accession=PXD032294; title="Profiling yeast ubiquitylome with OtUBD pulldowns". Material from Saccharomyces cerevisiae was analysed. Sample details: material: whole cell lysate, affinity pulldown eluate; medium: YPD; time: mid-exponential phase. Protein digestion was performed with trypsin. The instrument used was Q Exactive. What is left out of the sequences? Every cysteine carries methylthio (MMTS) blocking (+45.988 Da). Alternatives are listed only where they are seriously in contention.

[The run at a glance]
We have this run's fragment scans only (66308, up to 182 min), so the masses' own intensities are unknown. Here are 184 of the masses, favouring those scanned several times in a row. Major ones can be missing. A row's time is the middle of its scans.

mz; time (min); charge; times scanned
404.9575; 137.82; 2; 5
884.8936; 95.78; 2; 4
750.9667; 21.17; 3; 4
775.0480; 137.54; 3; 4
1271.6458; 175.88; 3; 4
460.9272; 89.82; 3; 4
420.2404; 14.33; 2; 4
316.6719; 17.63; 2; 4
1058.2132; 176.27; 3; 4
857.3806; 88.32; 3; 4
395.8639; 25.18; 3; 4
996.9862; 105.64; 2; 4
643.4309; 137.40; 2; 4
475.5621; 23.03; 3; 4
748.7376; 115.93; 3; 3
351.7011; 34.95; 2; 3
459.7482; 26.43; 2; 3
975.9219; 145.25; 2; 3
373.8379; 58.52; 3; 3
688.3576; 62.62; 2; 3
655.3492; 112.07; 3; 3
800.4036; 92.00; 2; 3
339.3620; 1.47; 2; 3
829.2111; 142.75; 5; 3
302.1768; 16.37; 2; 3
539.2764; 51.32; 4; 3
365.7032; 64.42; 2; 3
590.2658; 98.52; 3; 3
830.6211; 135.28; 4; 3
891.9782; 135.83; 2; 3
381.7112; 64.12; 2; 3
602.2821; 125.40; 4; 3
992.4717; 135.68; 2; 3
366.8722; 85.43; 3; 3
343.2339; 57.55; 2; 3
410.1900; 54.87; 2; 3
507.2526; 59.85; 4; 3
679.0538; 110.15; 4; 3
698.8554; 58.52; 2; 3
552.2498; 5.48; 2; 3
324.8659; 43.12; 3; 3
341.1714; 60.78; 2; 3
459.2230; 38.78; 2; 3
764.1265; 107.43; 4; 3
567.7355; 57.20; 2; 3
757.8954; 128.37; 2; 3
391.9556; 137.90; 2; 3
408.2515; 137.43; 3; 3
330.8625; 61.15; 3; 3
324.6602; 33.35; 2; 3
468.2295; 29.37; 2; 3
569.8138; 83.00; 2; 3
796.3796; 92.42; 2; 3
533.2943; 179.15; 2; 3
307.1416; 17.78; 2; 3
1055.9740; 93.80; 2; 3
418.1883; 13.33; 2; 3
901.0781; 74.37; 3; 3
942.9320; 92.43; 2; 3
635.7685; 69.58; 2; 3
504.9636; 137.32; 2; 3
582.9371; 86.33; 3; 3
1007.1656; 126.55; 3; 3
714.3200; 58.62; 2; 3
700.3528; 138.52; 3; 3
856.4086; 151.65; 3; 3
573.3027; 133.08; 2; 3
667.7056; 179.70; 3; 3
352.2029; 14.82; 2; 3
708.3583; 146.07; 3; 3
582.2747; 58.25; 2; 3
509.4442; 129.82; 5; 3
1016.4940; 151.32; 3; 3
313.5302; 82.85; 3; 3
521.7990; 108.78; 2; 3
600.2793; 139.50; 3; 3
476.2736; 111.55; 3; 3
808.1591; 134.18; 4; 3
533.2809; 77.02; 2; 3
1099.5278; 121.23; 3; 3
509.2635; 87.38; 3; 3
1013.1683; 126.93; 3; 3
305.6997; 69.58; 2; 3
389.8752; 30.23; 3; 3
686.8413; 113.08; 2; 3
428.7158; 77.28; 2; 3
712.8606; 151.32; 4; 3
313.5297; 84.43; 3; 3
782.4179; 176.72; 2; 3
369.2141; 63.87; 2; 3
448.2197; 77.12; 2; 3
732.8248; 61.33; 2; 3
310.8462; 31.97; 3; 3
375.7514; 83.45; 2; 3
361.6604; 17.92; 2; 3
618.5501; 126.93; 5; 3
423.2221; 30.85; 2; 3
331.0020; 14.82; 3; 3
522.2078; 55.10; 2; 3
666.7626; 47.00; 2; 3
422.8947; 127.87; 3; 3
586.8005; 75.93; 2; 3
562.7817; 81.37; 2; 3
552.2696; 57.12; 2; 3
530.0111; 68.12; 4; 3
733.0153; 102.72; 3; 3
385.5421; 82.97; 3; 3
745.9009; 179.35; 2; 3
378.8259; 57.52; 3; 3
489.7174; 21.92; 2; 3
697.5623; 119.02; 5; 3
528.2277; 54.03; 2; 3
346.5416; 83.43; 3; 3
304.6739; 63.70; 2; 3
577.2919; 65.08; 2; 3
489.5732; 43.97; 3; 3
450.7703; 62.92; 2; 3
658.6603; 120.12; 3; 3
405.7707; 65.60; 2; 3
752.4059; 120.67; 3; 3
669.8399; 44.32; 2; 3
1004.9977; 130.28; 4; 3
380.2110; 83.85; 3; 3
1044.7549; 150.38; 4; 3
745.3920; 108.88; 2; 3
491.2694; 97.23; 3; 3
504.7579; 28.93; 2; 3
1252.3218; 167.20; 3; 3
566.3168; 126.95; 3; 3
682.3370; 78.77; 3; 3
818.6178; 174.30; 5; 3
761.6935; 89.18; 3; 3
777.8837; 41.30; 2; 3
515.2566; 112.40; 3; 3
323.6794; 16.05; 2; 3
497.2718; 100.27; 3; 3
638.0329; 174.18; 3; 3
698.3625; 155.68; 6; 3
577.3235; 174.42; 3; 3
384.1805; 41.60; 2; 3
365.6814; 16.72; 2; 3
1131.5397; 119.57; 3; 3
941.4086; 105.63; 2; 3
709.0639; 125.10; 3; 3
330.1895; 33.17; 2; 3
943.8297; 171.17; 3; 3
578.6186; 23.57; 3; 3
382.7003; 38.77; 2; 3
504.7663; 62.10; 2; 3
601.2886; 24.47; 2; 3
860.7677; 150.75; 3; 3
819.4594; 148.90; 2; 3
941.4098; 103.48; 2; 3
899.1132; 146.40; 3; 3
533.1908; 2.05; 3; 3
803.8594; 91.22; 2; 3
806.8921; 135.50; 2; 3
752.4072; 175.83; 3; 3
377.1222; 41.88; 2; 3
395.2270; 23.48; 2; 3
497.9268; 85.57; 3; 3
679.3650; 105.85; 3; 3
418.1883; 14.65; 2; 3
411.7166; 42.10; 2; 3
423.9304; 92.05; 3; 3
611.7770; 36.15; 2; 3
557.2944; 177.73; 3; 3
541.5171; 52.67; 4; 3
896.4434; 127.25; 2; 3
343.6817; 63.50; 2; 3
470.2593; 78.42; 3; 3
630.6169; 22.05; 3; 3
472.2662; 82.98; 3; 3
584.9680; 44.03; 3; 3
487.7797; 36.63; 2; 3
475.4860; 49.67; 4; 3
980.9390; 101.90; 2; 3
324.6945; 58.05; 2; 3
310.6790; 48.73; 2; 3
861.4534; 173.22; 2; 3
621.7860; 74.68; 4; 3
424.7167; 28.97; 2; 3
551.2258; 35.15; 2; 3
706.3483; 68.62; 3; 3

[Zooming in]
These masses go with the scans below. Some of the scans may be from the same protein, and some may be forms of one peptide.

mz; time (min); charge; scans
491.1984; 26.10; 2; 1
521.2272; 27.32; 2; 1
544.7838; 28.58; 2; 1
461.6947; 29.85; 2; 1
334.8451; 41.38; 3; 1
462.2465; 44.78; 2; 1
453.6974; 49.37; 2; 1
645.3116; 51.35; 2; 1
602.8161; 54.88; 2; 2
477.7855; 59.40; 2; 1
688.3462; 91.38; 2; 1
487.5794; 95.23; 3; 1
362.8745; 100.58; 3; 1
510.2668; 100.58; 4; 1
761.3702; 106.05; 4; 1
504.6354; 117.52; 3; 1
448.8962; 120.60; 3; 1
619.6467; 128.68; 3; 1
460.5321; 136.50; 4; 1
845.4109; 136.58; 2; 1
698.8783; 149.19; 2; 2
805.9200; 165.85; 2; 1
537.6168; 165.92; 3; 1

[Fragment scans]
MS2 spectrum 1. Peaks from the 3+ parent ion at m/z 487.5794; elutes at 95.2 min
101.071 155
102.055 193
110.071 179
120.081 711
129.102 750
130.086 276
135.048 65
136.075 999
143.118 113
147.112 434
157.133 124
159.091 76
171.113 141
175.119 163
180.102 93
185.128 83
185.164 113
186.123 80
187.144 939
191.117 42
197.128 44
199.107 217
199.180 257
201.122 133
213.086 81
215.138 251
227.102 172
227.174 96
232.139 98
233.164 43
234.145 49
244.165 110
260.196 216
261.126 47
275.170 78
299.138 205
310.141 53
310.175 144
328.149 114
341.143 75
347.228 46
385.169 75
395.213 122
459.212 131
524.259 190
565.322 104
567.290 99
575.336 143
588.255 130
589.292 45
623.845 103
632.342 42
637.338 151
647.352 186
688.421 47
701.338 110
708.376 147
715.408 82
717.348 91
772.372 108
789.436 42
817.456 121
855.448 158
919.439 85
Ion assignments:
y1 +R: 175.119
y3 +HM(ox): 459.212
y4 +E: 588.255
y5 +L: 701.338
y6 +A: 772.372
y7 +F: 919.439
y9 2+ +TL: 567.290
b2 +TP: 199.107
b3 +E: 328.149
y3-CH4SO: 395.213
y4-CH4SO: 524.259
y5-CH4SO: 637.338
y6-CH4SO: 708.376
y7-CH4SO: 855.448
b3-H2O: 310.141
a2: 171.113
imm(E): 102.055
imm(H): 110.071
imm(F): 120.081
Shortlist:
- TPETLFALEHM(ox)R (confidence 99%)

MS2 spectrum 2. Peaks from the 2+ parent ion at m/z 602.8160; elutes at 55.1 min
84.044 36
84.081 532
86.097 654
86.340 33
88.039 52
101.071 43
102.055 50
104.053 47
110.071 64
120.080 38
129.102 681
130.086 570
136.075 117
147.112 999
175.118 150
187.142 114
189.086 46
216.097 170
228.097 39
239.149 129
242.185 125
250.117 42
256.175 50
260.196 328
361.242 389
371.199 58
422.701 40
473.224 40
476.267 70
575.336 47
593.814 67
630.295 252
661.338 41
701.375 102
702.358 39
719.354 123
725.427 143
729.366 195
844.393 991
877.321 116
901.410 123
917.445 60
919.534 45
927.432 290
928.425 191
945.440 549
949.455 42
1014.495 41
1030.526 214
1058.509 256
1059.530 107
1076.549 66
Ion assignments:
y1 +K: 147.112
y2 +L: 260.196
y3 +T: 361.242
y4 +D: 476.267
y5 +V: 575.336
y8 +DQM: 949.455
b2 +VR: 256.175
b3 +D: 371.199
b5 +QM: 630.295
b6 +V: 729.366
b7 +D: 844.393
b7 2+: 422.701
b8 +T: 945.440
b8 2+: 473.224
y1-H2O: 129.102
y1-NH3: 130.086
y2-H2O: 242.185
b2-NH3: 239.149
b8-H2O: 927.432
a6: 701.375
a8: 917.445
p-H2O 2+: 593.814
imm(Q-NH3): 84.044
imm(K-NH3): 84.081
imm(L/I): 86.097
imm(D): 88.039
imm(Q): 101.071
imm(M): 104.053
Shortlist:
- VRDQMVDTLK (confidence 85%)

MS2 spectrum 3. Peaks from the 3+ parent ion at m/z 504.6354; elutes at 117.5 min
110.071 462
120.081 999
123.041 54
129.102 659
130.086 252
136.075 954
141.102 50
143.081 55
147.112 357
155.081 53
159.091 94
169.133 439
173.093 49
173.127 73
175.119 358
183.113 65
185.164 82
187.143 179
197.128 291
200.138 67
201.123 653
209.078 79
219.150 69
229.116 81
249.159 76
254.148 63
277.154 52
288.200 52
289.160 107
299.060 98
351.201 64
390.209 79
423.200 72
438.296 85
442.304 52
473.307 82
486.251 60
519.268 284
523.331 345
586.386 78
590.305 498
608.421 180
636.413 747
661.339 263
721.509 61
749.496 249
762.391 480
Ion assignments:
y1 +R: 175.119
y4 +NMV: 519.268
y5 +A: 590.305
y6 +A: 661.339
y7 +T: 762.391
b5: 523.331
b6 +L: 636.413
b7 +L: 749.496
b2-NH3 2+: 120.081
a6: 608.421
a7: 721.509
Shortlist:
- VRPVALLTAANMVR isolated at M+1 (confidence 99%)

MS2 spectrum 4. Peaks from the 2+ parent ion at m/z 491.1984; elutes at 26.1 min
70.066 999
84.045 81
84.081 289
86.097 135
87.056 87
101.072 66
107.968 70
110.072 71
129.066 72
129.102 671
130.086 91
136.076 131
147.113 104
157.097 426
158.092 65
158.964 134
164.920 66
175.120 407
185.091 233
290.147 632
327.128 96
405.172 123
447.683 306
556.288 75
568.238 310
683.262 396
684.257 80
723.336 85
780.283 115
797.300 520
Ion assignments:
y1 +R: 175.120
y2 +D: 290.147
y3 +D: 405.172
y4 +Y: 568.238
y5 +D: 683.262
y6 +N: 797.300
y7 2+ +P: 447.683
b2 +SP: 185.091
y1-NH3: 158.092
y6-NH3: 780.283
a2: 157.097
int PND: 327.128
imm(P): 70.066
imm(N): 87.056
imm(Y): 136.076
Shortlist:
- SPNDYDDR (confidence 99%)

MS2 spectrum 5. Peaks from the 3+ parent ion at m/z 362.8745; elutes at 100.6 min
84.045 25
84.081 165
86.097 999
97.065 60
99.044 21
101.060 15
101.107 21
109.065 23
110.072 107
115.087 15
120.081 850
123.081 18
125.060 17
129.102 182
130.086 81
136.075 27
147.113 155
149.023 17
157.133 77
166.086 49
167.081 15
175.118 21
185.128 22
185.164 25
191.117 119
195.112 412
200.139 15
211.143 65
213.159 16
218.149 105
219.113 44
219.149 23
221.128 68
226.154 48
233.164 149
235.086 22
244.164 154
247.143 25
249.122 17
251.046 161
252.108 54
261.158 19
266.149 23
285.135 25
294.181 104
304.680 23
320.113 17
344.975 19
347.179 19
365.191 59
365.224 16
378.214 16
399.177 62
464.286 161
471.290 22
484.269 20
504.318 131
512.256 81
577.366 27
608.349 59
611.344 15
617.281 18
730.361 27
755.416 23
Ion assignments:
y1 +K: 147.113
y2 +P: 244.164
y4 +NI: 471.290
y5 +H: 608.349
y5 2+: 304.680
y6 +F: 755.416
y6 2+: 378.214
b2 +LA: 185.128
b6: 730.361
y1-H2O: 129.102
y1-NH3: 130.086
y2-H2O: 226.154
a2: 157.133
int AF-CO: 191.117
int IP: 211.143
int AF: 219.113
int HN: 252.108
int FH: 285.135
int HNI: 365.191
int FHN: 399.177
int FHNI: 512.256
imm(K-NH3): 84.081
imm(L/I): 86.097
imm(K): 101.107
imm(H): 110.072
imm(F): 120.081
Shortlist:
- LAFFHNIPK (confidence 99%)

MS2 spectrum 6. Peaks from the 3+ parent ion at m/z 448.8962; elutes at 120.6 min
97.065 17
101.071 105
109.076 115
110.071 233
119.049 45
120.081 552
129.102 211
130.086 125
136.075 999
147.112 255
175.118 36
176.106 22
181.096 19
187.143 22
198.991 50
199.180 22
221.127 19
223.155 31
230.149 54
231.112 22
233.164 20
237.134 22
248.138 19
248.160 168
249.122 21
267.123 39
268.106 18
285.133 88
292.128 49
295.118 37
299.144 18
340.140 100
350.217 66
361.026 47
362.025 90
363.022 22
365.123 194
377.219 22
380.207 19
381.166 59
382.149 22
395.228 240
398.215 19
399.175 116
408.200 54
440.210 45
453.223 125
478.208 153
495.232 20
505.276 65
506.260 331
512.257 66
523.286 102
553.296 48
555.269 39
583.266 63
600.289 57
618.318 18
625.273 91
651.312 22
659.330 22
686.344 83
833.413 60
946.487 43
Ion assignments:
y1 +K: 147.112
y2 +T: 248.160
y3 +F: 395.228
y4 +Q: 523.286
y5 +Y: 686.344
y6 +F: 833.413
y7 +I: 946.487
b3 +NFH: 399.175
b4 +I: 512.257
b5 +F: 659.330
y1-H2O: 129.102
y1-NH3: 130.086
y2-H2O: 230.149
y3-H2O: 377.219
y4-H2O: 505.276
y4-NH3: 506.260
y6-H2O 2+: 408.200
b3-H2O: 381.166
b3-NH3: 382.149
b4-NH3: 495.232
int FT-CO: 221.127
int FT-H2O: 231.112
int FT: 249.122
int FH: 285.133
int YQ: 292.128
int FHI: 398.215
imm(Q): 101.071
imm(H): 110.071
imm(F): 120.081
imm(Y): 136.075
Shortlist:
- NFHIFYQFTK (confidence 99%)

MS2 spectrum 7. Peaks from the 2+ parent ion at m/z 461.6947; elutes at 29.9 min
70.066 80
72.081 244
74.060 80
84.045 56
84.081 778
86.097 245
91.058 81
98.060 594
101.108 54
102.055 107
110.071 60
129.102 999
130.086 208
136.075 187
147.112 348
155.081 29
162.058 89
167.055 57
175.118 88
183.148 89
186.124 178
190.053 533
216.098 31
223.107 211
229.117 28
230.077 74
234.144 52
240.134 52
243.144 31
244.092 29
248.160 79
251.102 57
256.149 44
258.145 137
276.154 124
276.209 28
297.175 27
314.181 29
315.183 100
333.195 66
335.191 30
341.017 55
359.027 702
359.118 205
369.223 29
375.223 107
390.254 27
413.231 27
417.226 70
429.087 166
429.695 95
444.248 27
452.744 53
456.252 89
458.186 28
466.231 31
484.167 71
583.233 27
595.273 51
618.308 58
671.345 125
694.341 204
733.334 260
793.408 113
Ion assignments:
y1 +K: 147.112
y2 +E: 276.154
y3 +V: 375.223
y5 +NE: 618.308
y6 +D: 733.334
b1 +(ac)-M(ox): 190.053
y1-H2O: 129.102
y1-NH3: 130.086
y2-H2O: 258.145
b4-CH4SO: 484.167
b5-CH4SO: 583.233
a1: 162.058
p-CH4SO 2+: 429.695
int DNE: 359.118
int DNEV: 458.186
imm(V): 72.081
imm(E-H2O): 84.045
imm(K-NH3): 84.081
imm(K): 101.108
imm(E): 102.055
Shortlist:
- (ac)-M(ox)DNEVEK (confidence 99%)

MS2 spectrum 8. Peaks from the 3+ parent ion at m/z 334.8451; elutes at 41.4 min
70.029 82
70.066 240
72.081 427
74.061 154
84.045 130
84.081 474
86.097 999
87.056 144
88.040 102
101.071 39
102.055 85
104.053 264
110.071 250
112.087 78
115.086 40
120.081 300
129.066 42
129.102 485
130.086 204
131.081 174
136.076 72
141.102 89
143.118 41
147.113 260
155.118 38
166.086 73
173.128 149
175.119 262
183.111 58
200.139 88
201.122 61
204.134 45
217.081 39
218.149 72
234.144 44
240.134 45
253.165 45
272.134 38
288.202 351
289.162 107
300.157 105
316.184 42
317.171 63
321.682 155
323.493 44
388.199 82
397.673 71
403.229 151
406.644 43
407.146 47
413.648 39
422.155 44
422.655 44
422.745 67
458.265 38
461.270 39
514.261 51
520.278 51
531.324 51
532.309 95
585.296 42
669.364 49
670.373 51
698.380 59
Ion assignments:
y1 +R: 175.119
y2 +L: 288.202
y3 +D: 403.229
y4 +K: 531.324
y6 2+ +DE: 388.199
y5-H2O 2+: 321.682
a1: 87.056
a2: 200.139
imm(E-H2O): 84.045
imm(K-NH3): 84.081
imm(L/I): 86.097
imm(D): 88.040
imm(E): 102.055
imm(R-NH3): 112.087
Shortlist:
- NLDEKDLR (confidence 99%)

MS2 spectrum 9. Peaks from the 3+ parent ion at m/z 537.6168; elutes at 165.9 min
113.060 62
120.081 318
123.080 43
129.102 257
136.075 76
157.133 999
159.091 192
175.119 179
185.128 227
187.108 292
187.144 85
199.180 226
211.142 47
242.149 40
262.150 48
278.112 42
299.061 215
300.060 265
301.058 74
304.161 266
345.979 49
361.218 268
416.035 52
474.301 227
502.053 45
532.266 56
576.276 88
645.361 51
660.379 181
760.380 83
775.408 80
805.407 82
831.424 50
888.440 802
Ion assignments:
y1 +R: 175.119
y2 +S: 262.150
y3 +V: 361.218
y4 +I: 474.301
y5 +W: 660.379
y6 +D: 775.408
b2 +AI: 185.128
b5 +YNN: 576.276
a2: 157.133
int VS: 187.108
int YN: 278.112
imm(F): 120.081
imm(Y): 136.075
imm(W): 159.091
Shortlist:
- AIYNNLFDWIVSR (confidence 99%)

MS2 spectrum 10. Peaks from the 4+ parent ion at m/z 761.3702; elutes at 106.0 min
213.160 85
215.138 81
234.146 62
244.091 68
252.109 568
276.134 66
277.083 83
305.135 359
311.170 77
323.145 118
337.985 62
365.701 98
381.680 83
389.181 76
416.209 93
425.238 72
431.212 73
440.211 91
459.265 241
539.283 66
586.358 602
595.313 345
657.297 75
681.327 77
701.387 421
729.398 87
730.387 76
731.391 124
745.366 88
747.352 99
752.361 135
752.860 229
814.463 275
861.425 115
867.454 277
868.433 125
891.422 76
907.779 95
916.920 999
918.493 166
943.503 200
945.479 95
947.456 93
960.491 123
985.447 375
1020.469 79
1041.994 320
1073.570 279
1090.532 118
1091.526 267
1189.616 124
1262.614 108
Ion assignments:
y4: 459.265
y6 +RD: 730.387
y6 2+: 365.701
y13 2+: 747.352
y16 2+ +PNQ: 916.920
y17 2+ +H: 985.447
y17 3+: 657.297
y18 2+ +I: 1041.994
y19 2+ +V: 1091.526
y22 2+ +NEV: 1262.614
b2 +HN: 252.109
b3 +A: 323.145
b7 2+: 381.680
b8 +V: 861.425
b8 2+: 431.212
b9 +V: 960.491
b10 +I: 1073.570
b16 2+: 868.433
b3-H2O: 305.135
b20-H2O 2+: 1090.532
int VI: 213.160
int NE: 244.091
int PVN: 311.170
int PVNE: 440.211
int PVNEV: 539.283
Shortlist:
- HNAPVNEVVIHPNQGELISCDRDGNIR (confidence 90%)

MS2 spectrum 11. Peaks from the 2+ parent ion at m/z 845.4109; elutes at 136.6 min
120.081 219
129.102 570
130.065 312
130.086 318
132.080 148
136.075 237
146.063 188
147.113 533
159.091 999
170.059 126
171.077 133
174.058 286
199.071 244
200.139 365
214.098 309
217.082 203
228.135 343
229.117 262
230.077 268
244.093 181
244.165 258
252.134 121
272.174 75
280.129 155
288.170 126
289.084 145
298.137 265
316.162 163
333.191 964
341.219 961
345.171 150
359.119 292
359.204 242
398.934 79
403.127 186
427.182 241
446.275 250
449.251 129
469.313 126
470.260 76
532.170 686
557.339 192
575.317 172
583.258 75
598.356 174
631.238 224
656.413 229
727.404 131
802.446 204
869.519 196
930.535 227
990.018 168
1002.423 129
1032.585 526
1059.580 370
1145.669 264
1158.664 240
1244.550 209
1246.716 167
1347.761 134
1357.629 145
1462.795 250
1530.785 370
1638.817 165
Ion assignments:
y1 +K: 147.113
y2 +W: 333.191
y3 +I: 446.275
y4 +E: 575.317
y6 +NI: 802.446
y7 +K: 930.535
y8 +E: 1059.580
b1 +(ac)-M: 174.058
b2 +D: 289.084
b3 +N: 403.127
b4 +E: 532.170
b5 +V: 631.238
b8 +EKN: 1002.423
b10 +IE: 1244.550
b11 +I: 1357.629
y1-H2O: 129.102
y1-NH3: 130.086
y2-NH3: 316.162
a1: 146.063
int DNE: 359.119
int NIEI: 470.260
imm(W): 159.091
Shortlist:
- (ac)-MDNEVEKNIEIWK (confidence 99%)

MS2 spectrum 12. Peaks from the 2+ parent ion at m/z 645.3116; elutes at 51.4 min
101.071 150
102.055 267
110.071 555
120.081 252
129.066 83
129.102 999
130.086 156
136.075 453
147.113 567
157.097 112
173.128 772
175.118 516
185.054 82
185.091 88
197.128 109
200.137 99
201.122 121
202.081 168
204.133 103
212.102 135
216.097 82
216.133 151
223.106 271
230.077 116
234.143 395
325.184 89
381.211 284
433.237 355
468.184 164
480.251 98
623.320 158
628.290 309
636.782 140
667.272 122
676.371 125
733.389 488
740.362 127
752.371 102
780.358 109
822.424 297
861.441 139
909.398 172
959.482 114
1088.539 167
Ion assignments:
y1 +K: 147.113
y2 +S: 234.143
y3 +F: 381.211
y7: 822.424
y8 +H: 959.482
y8 2+: 480.251
y9 +E: 1088.539
b2 +SN: 202.081
b4 +EH: 468.184
b6 +AQ: 667.272
b7 +L: 780.358
b8 +E: 909.398
y1-H2O: 129.102
y1-NH3: 130.086
y2-H2O: 216.133
y6-H2O: 733.389
b2-NH3: 185.054
p-NH3 2+: 636.782
imm(Q): 101.071
imm(E): 102.055
imm(H): 110.071
imm(F): 120.081
Shortlist:
- SNEHAQLEFSK (confidence 99%)

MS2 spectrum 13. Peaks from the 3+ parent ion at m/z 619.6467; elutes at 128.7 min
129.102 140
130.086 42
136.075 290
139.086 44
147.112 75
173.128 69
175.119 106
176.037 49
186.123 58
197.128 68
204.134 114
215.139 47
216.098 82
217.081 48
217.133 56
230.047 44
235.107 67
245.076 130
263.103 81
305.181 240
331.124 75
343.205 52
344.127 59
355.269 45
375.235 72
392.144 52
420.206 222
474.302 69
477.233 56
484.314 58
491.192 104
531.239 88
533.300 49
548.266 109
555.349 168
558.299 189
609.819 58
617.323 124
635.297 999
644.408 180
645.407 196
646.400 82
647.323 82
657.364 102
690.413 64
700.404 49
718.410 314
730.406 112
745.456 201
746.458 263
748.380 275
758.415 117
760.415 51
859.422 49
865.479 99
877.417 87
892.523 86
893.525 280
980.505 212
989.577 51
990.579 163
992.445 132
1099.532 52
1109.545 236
Ion assignments:
y1 +K: 147.112
y2 +G: 204.134
y3 +T: 305.181
y4 +D: 420.206
y5 +Q: 548.266
y6 +S: 635.297
y7 +I: 748.380
y8 +E: 877.417
y9 +D: 992.445
b3 +KLL: 355.269
b4 +E: 484.314
b5 +A: 555.349
b6 +Y: 718.410
b7 +F: 865.479
b8 +D: 980.505
b9 +E: 1109.545
y1-H2O: 129.102
y1-NH3: 130.086
y2-H2O: 186.123
y5-NH3: 531.239
b6-H2O: 700.404
a6: 690.413
int SQ: 216.098
int DT: 217.081
int AY: 235.107
int DE: 245.076
int FD: 263.103
int SQD: 331.124
int FDE: 392.144
int LEAY: 477.233
imm(Y): 136.075
Shortlist:
- KLLEAYFDEISQDTGK (confidence 99%)

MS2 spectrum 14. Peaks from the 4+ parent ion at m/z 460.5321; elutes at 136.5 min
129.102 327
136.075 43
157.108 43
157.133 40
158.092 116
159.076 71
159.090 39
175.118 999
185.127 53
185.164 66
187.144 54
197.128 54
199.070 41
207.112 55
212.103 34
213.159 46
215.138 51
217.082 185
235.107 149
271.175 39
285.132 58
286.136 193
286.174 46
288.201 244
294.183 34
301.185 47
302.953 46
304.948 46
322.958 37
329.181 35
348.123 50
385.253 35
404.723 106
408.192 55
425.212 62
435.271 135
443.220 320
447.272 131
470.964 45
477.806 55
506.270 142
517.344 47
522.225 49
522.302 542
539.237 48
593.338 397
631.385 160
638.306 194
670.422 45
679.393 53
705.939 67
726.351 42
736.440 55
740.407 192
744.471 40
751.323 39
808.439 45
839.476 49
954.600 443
Ion assignments:
y1 +R: 175.118
y4 +TLK: 517.344
y5 +N: 631.385
y6 +L: 744.471
y8 +PL: 954.600
y8 2+: 477.806
y12 2+: 670.422
y13 2+ +A: 705.939
y13 3+: 470.964
b2 +ES: 217.082
y1-H2O: 157.108
y1-NH3: 158.092
b2-H2O: 199.070
int LNT: 329.181
Shortlist:
- ESVIASGLKPLLNTLKR (confidence 98%)

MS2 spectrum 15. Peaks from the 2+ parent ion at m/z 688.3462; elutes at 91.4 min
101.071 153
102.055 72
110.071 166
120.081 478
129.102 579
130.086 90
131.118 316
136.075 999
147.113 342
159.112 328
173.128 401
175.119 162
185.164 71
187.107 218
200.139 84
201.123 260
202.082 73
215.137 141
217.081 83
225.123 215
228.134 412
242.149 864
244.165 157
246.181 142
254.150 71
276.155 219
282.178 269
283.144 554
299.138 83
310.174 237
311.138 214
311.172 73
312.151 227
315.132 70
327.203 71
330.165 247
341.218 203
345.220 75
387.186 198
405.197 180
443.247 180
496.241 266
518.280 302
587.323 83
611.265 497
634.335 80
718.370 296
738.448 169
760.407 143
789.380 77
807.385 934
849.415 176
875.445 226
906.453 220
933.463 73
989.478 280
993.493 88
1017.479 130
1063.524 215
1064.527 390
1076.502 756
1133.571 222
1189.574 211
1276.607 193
Ion assignments:
y1 +K: 147.113
y2 +E: 276.155
y3 +E: 405.197
y4 +L: 518.280
y6 +EL: 760.407
y7 +D: 875.445
y8 +N: 989.478
y9 +S: 1076.502
y11 +SL: 1276.607
b2 +VS: 187.107
y1-H2O: 129.102
y1-NH3: 130.086
y3-H2O: 387.186
b3-H2O: 282.178
a2: 159.112
imm(E): 102.055
Shortlist:
- VSLSNDELLEEK (confidence 90%)

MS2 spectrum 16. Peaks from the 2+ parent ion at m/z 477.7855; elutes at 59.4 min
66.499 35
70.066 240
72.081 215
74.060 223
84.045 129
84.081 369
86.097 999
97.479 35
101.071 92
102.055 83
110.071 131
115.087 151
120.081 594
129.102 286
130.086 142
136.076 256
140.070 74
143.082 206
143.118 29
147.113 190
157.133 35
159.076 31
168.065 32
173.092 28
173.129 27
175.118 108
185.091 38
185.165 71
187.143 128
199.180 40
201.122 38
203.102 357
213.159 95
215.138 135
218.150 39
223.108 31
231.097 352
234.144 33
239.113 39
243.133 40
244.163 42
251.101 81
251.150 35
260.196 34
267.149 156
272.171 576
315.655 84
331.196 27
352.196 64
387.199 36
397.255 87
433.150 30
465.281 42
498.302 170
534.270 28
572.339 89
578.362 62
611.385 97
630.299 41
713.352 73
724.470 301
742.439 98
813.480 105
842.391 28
Ion assignments:
y1 +K: 147.113
y2 +L: 260.196
y3 +H: 397.255
y4 +T: 498.302
y5 +I: 611.385
y6 +L: 724.470
b2 +TE: 231.097
y1-H2O: 129.102
y1-NH3: 130.086
a1: 74.060
a2: 203.102
int ITH: 352.196
int LITH: 465.281
imm(E-H2O): 84.045
imm(K-NH3): 84.081
imm(L/I): 86.097
imm(E): 102.055
imm(H): 110.071
Shortlist:
- TELITHLK (confidence 99%)

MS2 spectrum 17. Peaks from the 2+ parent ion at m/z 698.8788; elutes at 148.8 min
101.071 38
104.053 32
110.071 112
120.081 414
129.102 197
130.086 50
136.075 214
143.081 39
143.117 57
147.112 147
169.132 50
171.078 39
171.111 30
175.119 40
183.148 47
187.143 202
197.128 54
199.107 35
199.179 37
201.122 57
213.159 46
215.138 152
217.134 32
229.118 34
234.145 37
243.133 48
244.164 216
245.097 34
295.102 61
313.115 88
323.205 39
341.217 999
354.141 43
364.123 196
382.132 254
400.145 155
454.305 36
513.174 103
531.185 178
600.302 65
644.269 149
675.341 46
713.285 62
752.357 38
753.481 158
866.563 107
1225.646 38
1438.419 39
Ion assignments:
y1 +K: 147.112
y2 +P: 244.164
y3 +P: 341.217
y4 +I: 454.305
y7 +SLV: 753.481
y8 +I: 866.563
b4: 313.115
b5 +S: 400.145
b6 +M: 531.185
b7 +I: 644.269
y1-H2O: 129.102
y1-NH3: 130.086
y3-H2O: 323.205
b4-H2O: 295.102
b5-H2O: 382.132
b6-H2O: 513.174
b8-H2O: 713.285
int IS: 201.122
int LV: 213.159
imm(M): 104.053
Shortlist:
- GN(-nh3)GTSMISLVIPPK (confidence 70%)

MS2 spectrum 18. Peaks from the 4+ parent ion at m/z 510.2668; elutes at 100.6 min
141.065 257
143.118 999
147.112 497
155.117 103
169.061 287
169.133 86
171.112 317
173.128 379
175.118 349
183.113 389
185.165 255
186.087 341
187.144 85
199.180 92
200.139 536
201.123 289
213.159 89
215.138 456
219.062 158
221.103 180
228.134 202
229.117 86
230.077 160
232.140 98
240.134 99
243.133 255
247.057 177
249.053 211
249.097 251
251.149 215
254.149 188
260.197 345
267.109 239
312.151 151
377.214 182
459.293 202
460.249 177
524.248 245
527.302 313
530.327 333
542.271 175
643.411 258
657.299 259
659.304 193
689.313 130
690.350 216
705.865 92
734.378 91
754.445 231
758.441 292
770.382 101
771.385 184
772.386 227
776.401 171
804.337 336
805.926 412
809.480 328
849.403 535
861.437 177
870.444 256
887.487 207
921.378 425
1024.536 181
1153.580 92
Ion assignments:
y1 +K: 147.112
y2 +L: 260.197
y4 +AQ: 459.293
y5 +A: 530.327
y6 +L: 643.411
y7 +D: 758.441
y8 +E: 887.487
y9 +H: 1024.536
y10 +E: 1153.580
y12 2+ +EK: 705.865
y14 2+ +SL: 805.926
y15 2+ +E: 870.444
b2 +AN: 186.087
y15-H2O 2+: 861.437
b2-NH3: 169.061
b12-H2O 2+: 689.313
int EKEH: 524.248
Shortlist:
- ANLESLEKEHEDLAAQLK (confidence 99%)

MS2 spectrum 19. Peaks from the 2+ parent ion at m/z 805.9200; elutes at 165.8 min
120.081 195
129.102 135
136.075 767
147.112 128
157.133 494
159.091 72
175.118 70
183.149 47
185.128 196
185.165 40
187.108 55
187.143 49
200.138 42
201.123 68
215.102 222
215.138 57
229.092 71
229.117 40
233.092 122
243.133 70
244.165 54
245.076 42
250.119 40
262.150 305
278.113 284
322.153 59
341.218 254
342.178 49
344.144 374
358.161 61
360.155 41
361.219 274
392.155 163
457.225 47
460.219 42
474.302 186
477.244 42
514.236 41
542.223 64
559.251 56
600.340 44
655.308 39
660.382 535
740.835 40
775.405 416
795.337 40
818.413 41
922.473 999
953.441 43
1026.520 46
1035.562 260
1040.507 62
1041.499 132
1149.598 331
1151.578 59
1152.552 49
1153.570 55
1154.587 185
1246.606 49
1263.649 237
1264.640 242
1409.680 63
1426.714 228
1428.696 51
Same neutral mass as scan 9, at another charge and at about the same time. Shared peaks include scan 9's b2, y1, y2, y3, y4, y5 and y6.
Ion assignments:
y1 +R: 175.118
y2 +S: 262.150
y3 +V: 361.219
y4 +I: 474.302
y5 +W: 660.382
y6 +D: 775.405
y7 +F: 922.473
y8 +L: 1035.562
y9 +N: 1149.598
y10 +N: 1263.649
y11 +Y: 1426.714
b2 +AI: 185.128
y10-NH3: 1246.606
y11-NH3: 1409.680
b5-NH3: 559.251
b7-H2O: 818.413
a2: 157.133
int VS: 187.108
int NN: 229.092
int YN-CO: 250.119
int YN: 278.113
int NNL: 342.178
int YNN: 392.155
imm(F): 120.081
imm(Y): 136.075
imm(W): 159.091
Shortlist:
- AIYNNLFDWIVSR (confidence 99%)

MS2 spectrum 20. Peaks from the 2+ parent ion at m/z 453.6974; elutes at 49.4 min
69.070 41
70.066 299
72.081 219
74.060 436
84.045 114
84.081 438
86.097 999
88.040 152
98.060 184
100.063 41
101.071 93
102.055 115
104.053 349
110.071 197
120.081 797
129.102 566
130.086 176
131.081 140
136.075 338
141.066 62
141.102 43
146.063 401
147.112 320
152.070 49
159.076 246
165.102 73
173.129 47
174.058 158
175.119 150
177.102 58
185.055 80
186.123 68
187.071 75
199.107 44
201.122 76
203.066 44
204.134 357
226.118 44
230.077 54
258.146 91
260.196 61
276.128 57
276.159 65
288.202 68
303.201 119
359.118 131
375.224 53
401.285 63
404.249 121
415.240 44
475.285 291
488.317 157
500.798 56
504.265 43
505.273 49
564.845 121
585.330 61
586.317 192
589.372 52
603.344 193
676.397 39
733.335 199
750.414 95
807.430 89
Compared with scan 7, this peptide measures about 15.99 Da lighter. Recurring here: that scan's y1, y3 and y6. Moved by the same mass: that scan's b1 to 174.058.
Ion assignments:
y1 +K: 147.112
y3 +VE: 375.224
y4 +E: 504.265
y6 +DN: 733.335
b1 +(ac)-M: 174.058
y1-H2O: 129.102
y1-NH3: 130.086
y2-H2O: 258.146
a1: 146.063
imm(V): 72.081
imm(E-H2O): 84.045
imm(K-NH3): 84.081
imm(D): 88.040
imm(E): 102.055
imm(M): 104.053
Shortlist:
- (ac)-MDNEVEK (confidence 99%)

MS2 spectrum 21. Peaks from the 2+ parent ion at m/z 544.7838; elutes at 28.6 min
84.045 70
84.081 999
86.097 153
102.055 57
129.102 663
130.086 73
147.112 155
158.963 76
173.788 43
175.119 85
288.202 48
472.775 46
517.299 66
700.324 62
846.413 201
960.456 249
Ion assignments:
y1 +K: 147.112
y4 +QLE: 517.299
y7 +AEE: 846.413
y8 +N: 960.456
b6: 700.324
y1-H2O: 129.102
y1-NH3: 130.086
imm(E-H2O): 84.045
imm(K-NH3): 84.081
imm(L/I): 86.097
imm(E): 102.055
Shortlist:
- KNAEEQLEK (confidence 99%)

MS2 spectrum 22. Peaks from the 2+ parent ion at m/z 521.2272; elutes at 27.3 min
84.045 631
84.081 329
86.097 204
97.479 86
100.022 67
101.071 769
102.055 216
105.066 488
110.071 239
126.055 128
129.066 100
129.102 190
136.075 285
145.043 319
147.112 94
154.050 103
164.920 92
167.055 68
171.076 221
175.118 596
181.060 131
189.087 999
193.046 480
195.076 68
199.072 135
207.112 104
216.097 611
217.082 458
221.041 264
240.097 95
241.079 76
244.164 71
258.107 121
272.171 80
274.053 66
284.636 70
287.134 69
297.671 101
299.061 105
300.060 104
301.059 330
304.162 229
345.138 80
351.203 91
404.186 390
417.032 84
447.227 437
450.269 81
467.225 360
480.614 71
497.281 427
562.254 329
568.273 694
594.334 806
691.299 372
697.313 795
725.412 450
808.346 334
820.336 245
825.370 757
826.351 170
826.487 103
Ion assignments:
y1 +R: 175.118
y2 +E: 304.162
y3 +Y: 467.225
y4 +T: 568.273
y4 2+: 284.636
y5 +E: 697.313
y6 +Q: 825.370
b2 +SE: 217.082
b3 +Q: 345.138
y2-NH3: 287.134
y6-NH3: 808.346
y6-H2O 2+: 404.186
b2-H2O: 199.072
a2: 189.087
imm(E-H2O): 84.045
imm(Q): 101.071
imm(E): 102.055
imm(Y): 136.075
Shortlist:
- SEQETYER (confidence 99%)
Probably mixed in: ACEEDSANR/2 at m/z 520.69, with b2 221.041, y4 447.227, y5 562.254, y6 691.299, y7 820.336

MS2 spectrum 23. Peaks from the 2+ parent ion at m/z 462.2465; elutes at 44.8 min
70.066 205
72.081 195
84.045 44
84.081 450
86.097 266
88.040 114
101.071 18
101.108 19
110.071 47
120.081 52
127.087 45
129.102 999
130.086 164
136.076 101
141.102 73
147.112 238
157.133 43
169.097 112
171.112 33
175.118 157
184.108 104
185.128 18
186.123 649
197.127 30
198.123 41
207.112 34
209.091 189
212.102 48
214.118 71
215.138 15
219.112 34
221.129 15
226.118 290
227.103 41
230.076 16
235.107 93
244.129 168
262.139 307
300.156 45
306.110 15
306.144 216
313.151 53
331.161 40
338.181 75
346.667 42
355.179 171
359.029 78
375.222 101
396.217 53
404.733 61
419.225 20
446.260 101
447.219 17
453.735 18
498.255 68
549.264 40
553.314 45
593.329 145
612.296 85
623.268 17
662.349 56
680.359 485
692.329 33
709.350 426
Ion assignments:
y1 +K: 147.112
y2 +D: 262.139
y3 +I: 375.222
y4 +A: 446.260
y5 +F: 593.329
y6 +S: 680.359
y7 2+ +K: 404.733
b2 +DK: 244.129
b3 +S: 331.161
b5 +FA: 549.264
b6 +I: 662.349
y1-H2O: 129.102
y1-NH3: 130.086
y7-NH3 2+: 396.217
b2-H2O: 226.118
b2-NH3: 227.103
b3-H2O: 313.151
a1: 88.040
p-NH3 2+: 453.735
int AID: 300.156
int SFA: 306.144
int SFAI: 419.225
imm(K-NH3): 84.081
imm(L/I): 86.097
imm(K): 101.108
imm(F): 120.081
Shortlist:
- DKSFAIDK (confidence 99%)

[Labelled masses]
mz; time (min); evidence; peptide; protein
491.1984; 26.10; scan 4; SPNDYDDR; MYO5
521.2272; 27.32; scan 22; SEQETYER; MYO5
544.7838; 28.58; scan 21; KNAEEQLEK; USO1
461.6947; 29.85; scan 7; (ac)-M(ox)DNEVEK; SUP45
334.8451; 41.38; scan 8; NLDEKDLR; PAP1
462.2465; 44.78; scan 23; DKSFAIDK; SUP45
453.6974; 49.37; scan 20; (ac)-MDNEVEK; SUP45
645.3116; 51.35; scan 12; SNEHAQLEFSK; USO1
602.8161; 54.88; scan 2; VRDQMVDTLK; SLC1
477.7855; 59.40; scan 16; TELITHLK; MYO5
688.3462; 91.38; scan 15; VSLSNDELLEEK; USO1
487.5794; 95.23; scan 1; TPETLFALEHM(ox)R; MYO5
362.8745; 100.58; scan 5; LAFFHNIPK; USO1
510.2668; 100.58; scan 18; ANLESLEKEHEDLAAQLK; USO1
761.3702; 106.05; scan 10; HNAPVNEVVIHPNQGELISCDRDGNIR; LST8
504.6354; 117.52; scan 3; VRPVALLTAANMVR isolated at M+1; USO1
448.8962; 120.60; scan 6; NFHIFYQFTK; MYO5 (or a close relative)
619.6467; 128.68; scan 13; KLLEAYFDEISQDTGK; SUP45
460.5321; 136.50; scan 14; ESVIASGLKPLLNTLKR; USO1
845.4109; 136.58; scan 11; (ac)-MDNEVEKNIEIWK; SUP45
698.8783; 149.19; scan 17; GN(-nh3)GTSMISLVIPPK (uncertain); SUP45, if the peptide is right
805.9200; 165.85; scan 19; AIYNNLFDWIVSR; MYO5
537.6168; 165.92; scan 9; AIYNNLFDWIVSR; MYO5

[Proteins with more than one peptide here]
- Scans 1, 4, 6, 9, 16, 19 and 22: 6 peptides of Myosin-5 (MYO5, Q04439). These scans cover residues 226-235, 378-390, 444-451, 613-620, 703-714 and 900-907 of its 1219 residues. 1 of the peptides could also come from a close relative.
- Scans 3, 5, 12, 14, 15, 18 and 21: 7 peptides of Intracellular protein transport protein USO1 (USO1, P25386). These scans cover residues 52-68, 339-347, 349-373, 1145-1162, 1345-1353 and 1418-1429 of its 1790 residues.
- Scans 7, 11, 13, 20 and 23: 4 peptides of Eukaryotic peptide chain release factor subunit 1 (SUP45, P12385). These scans cover residues 1-13, 282-297 and 348-355 of its 437 residues. Scan 17 may belong here too.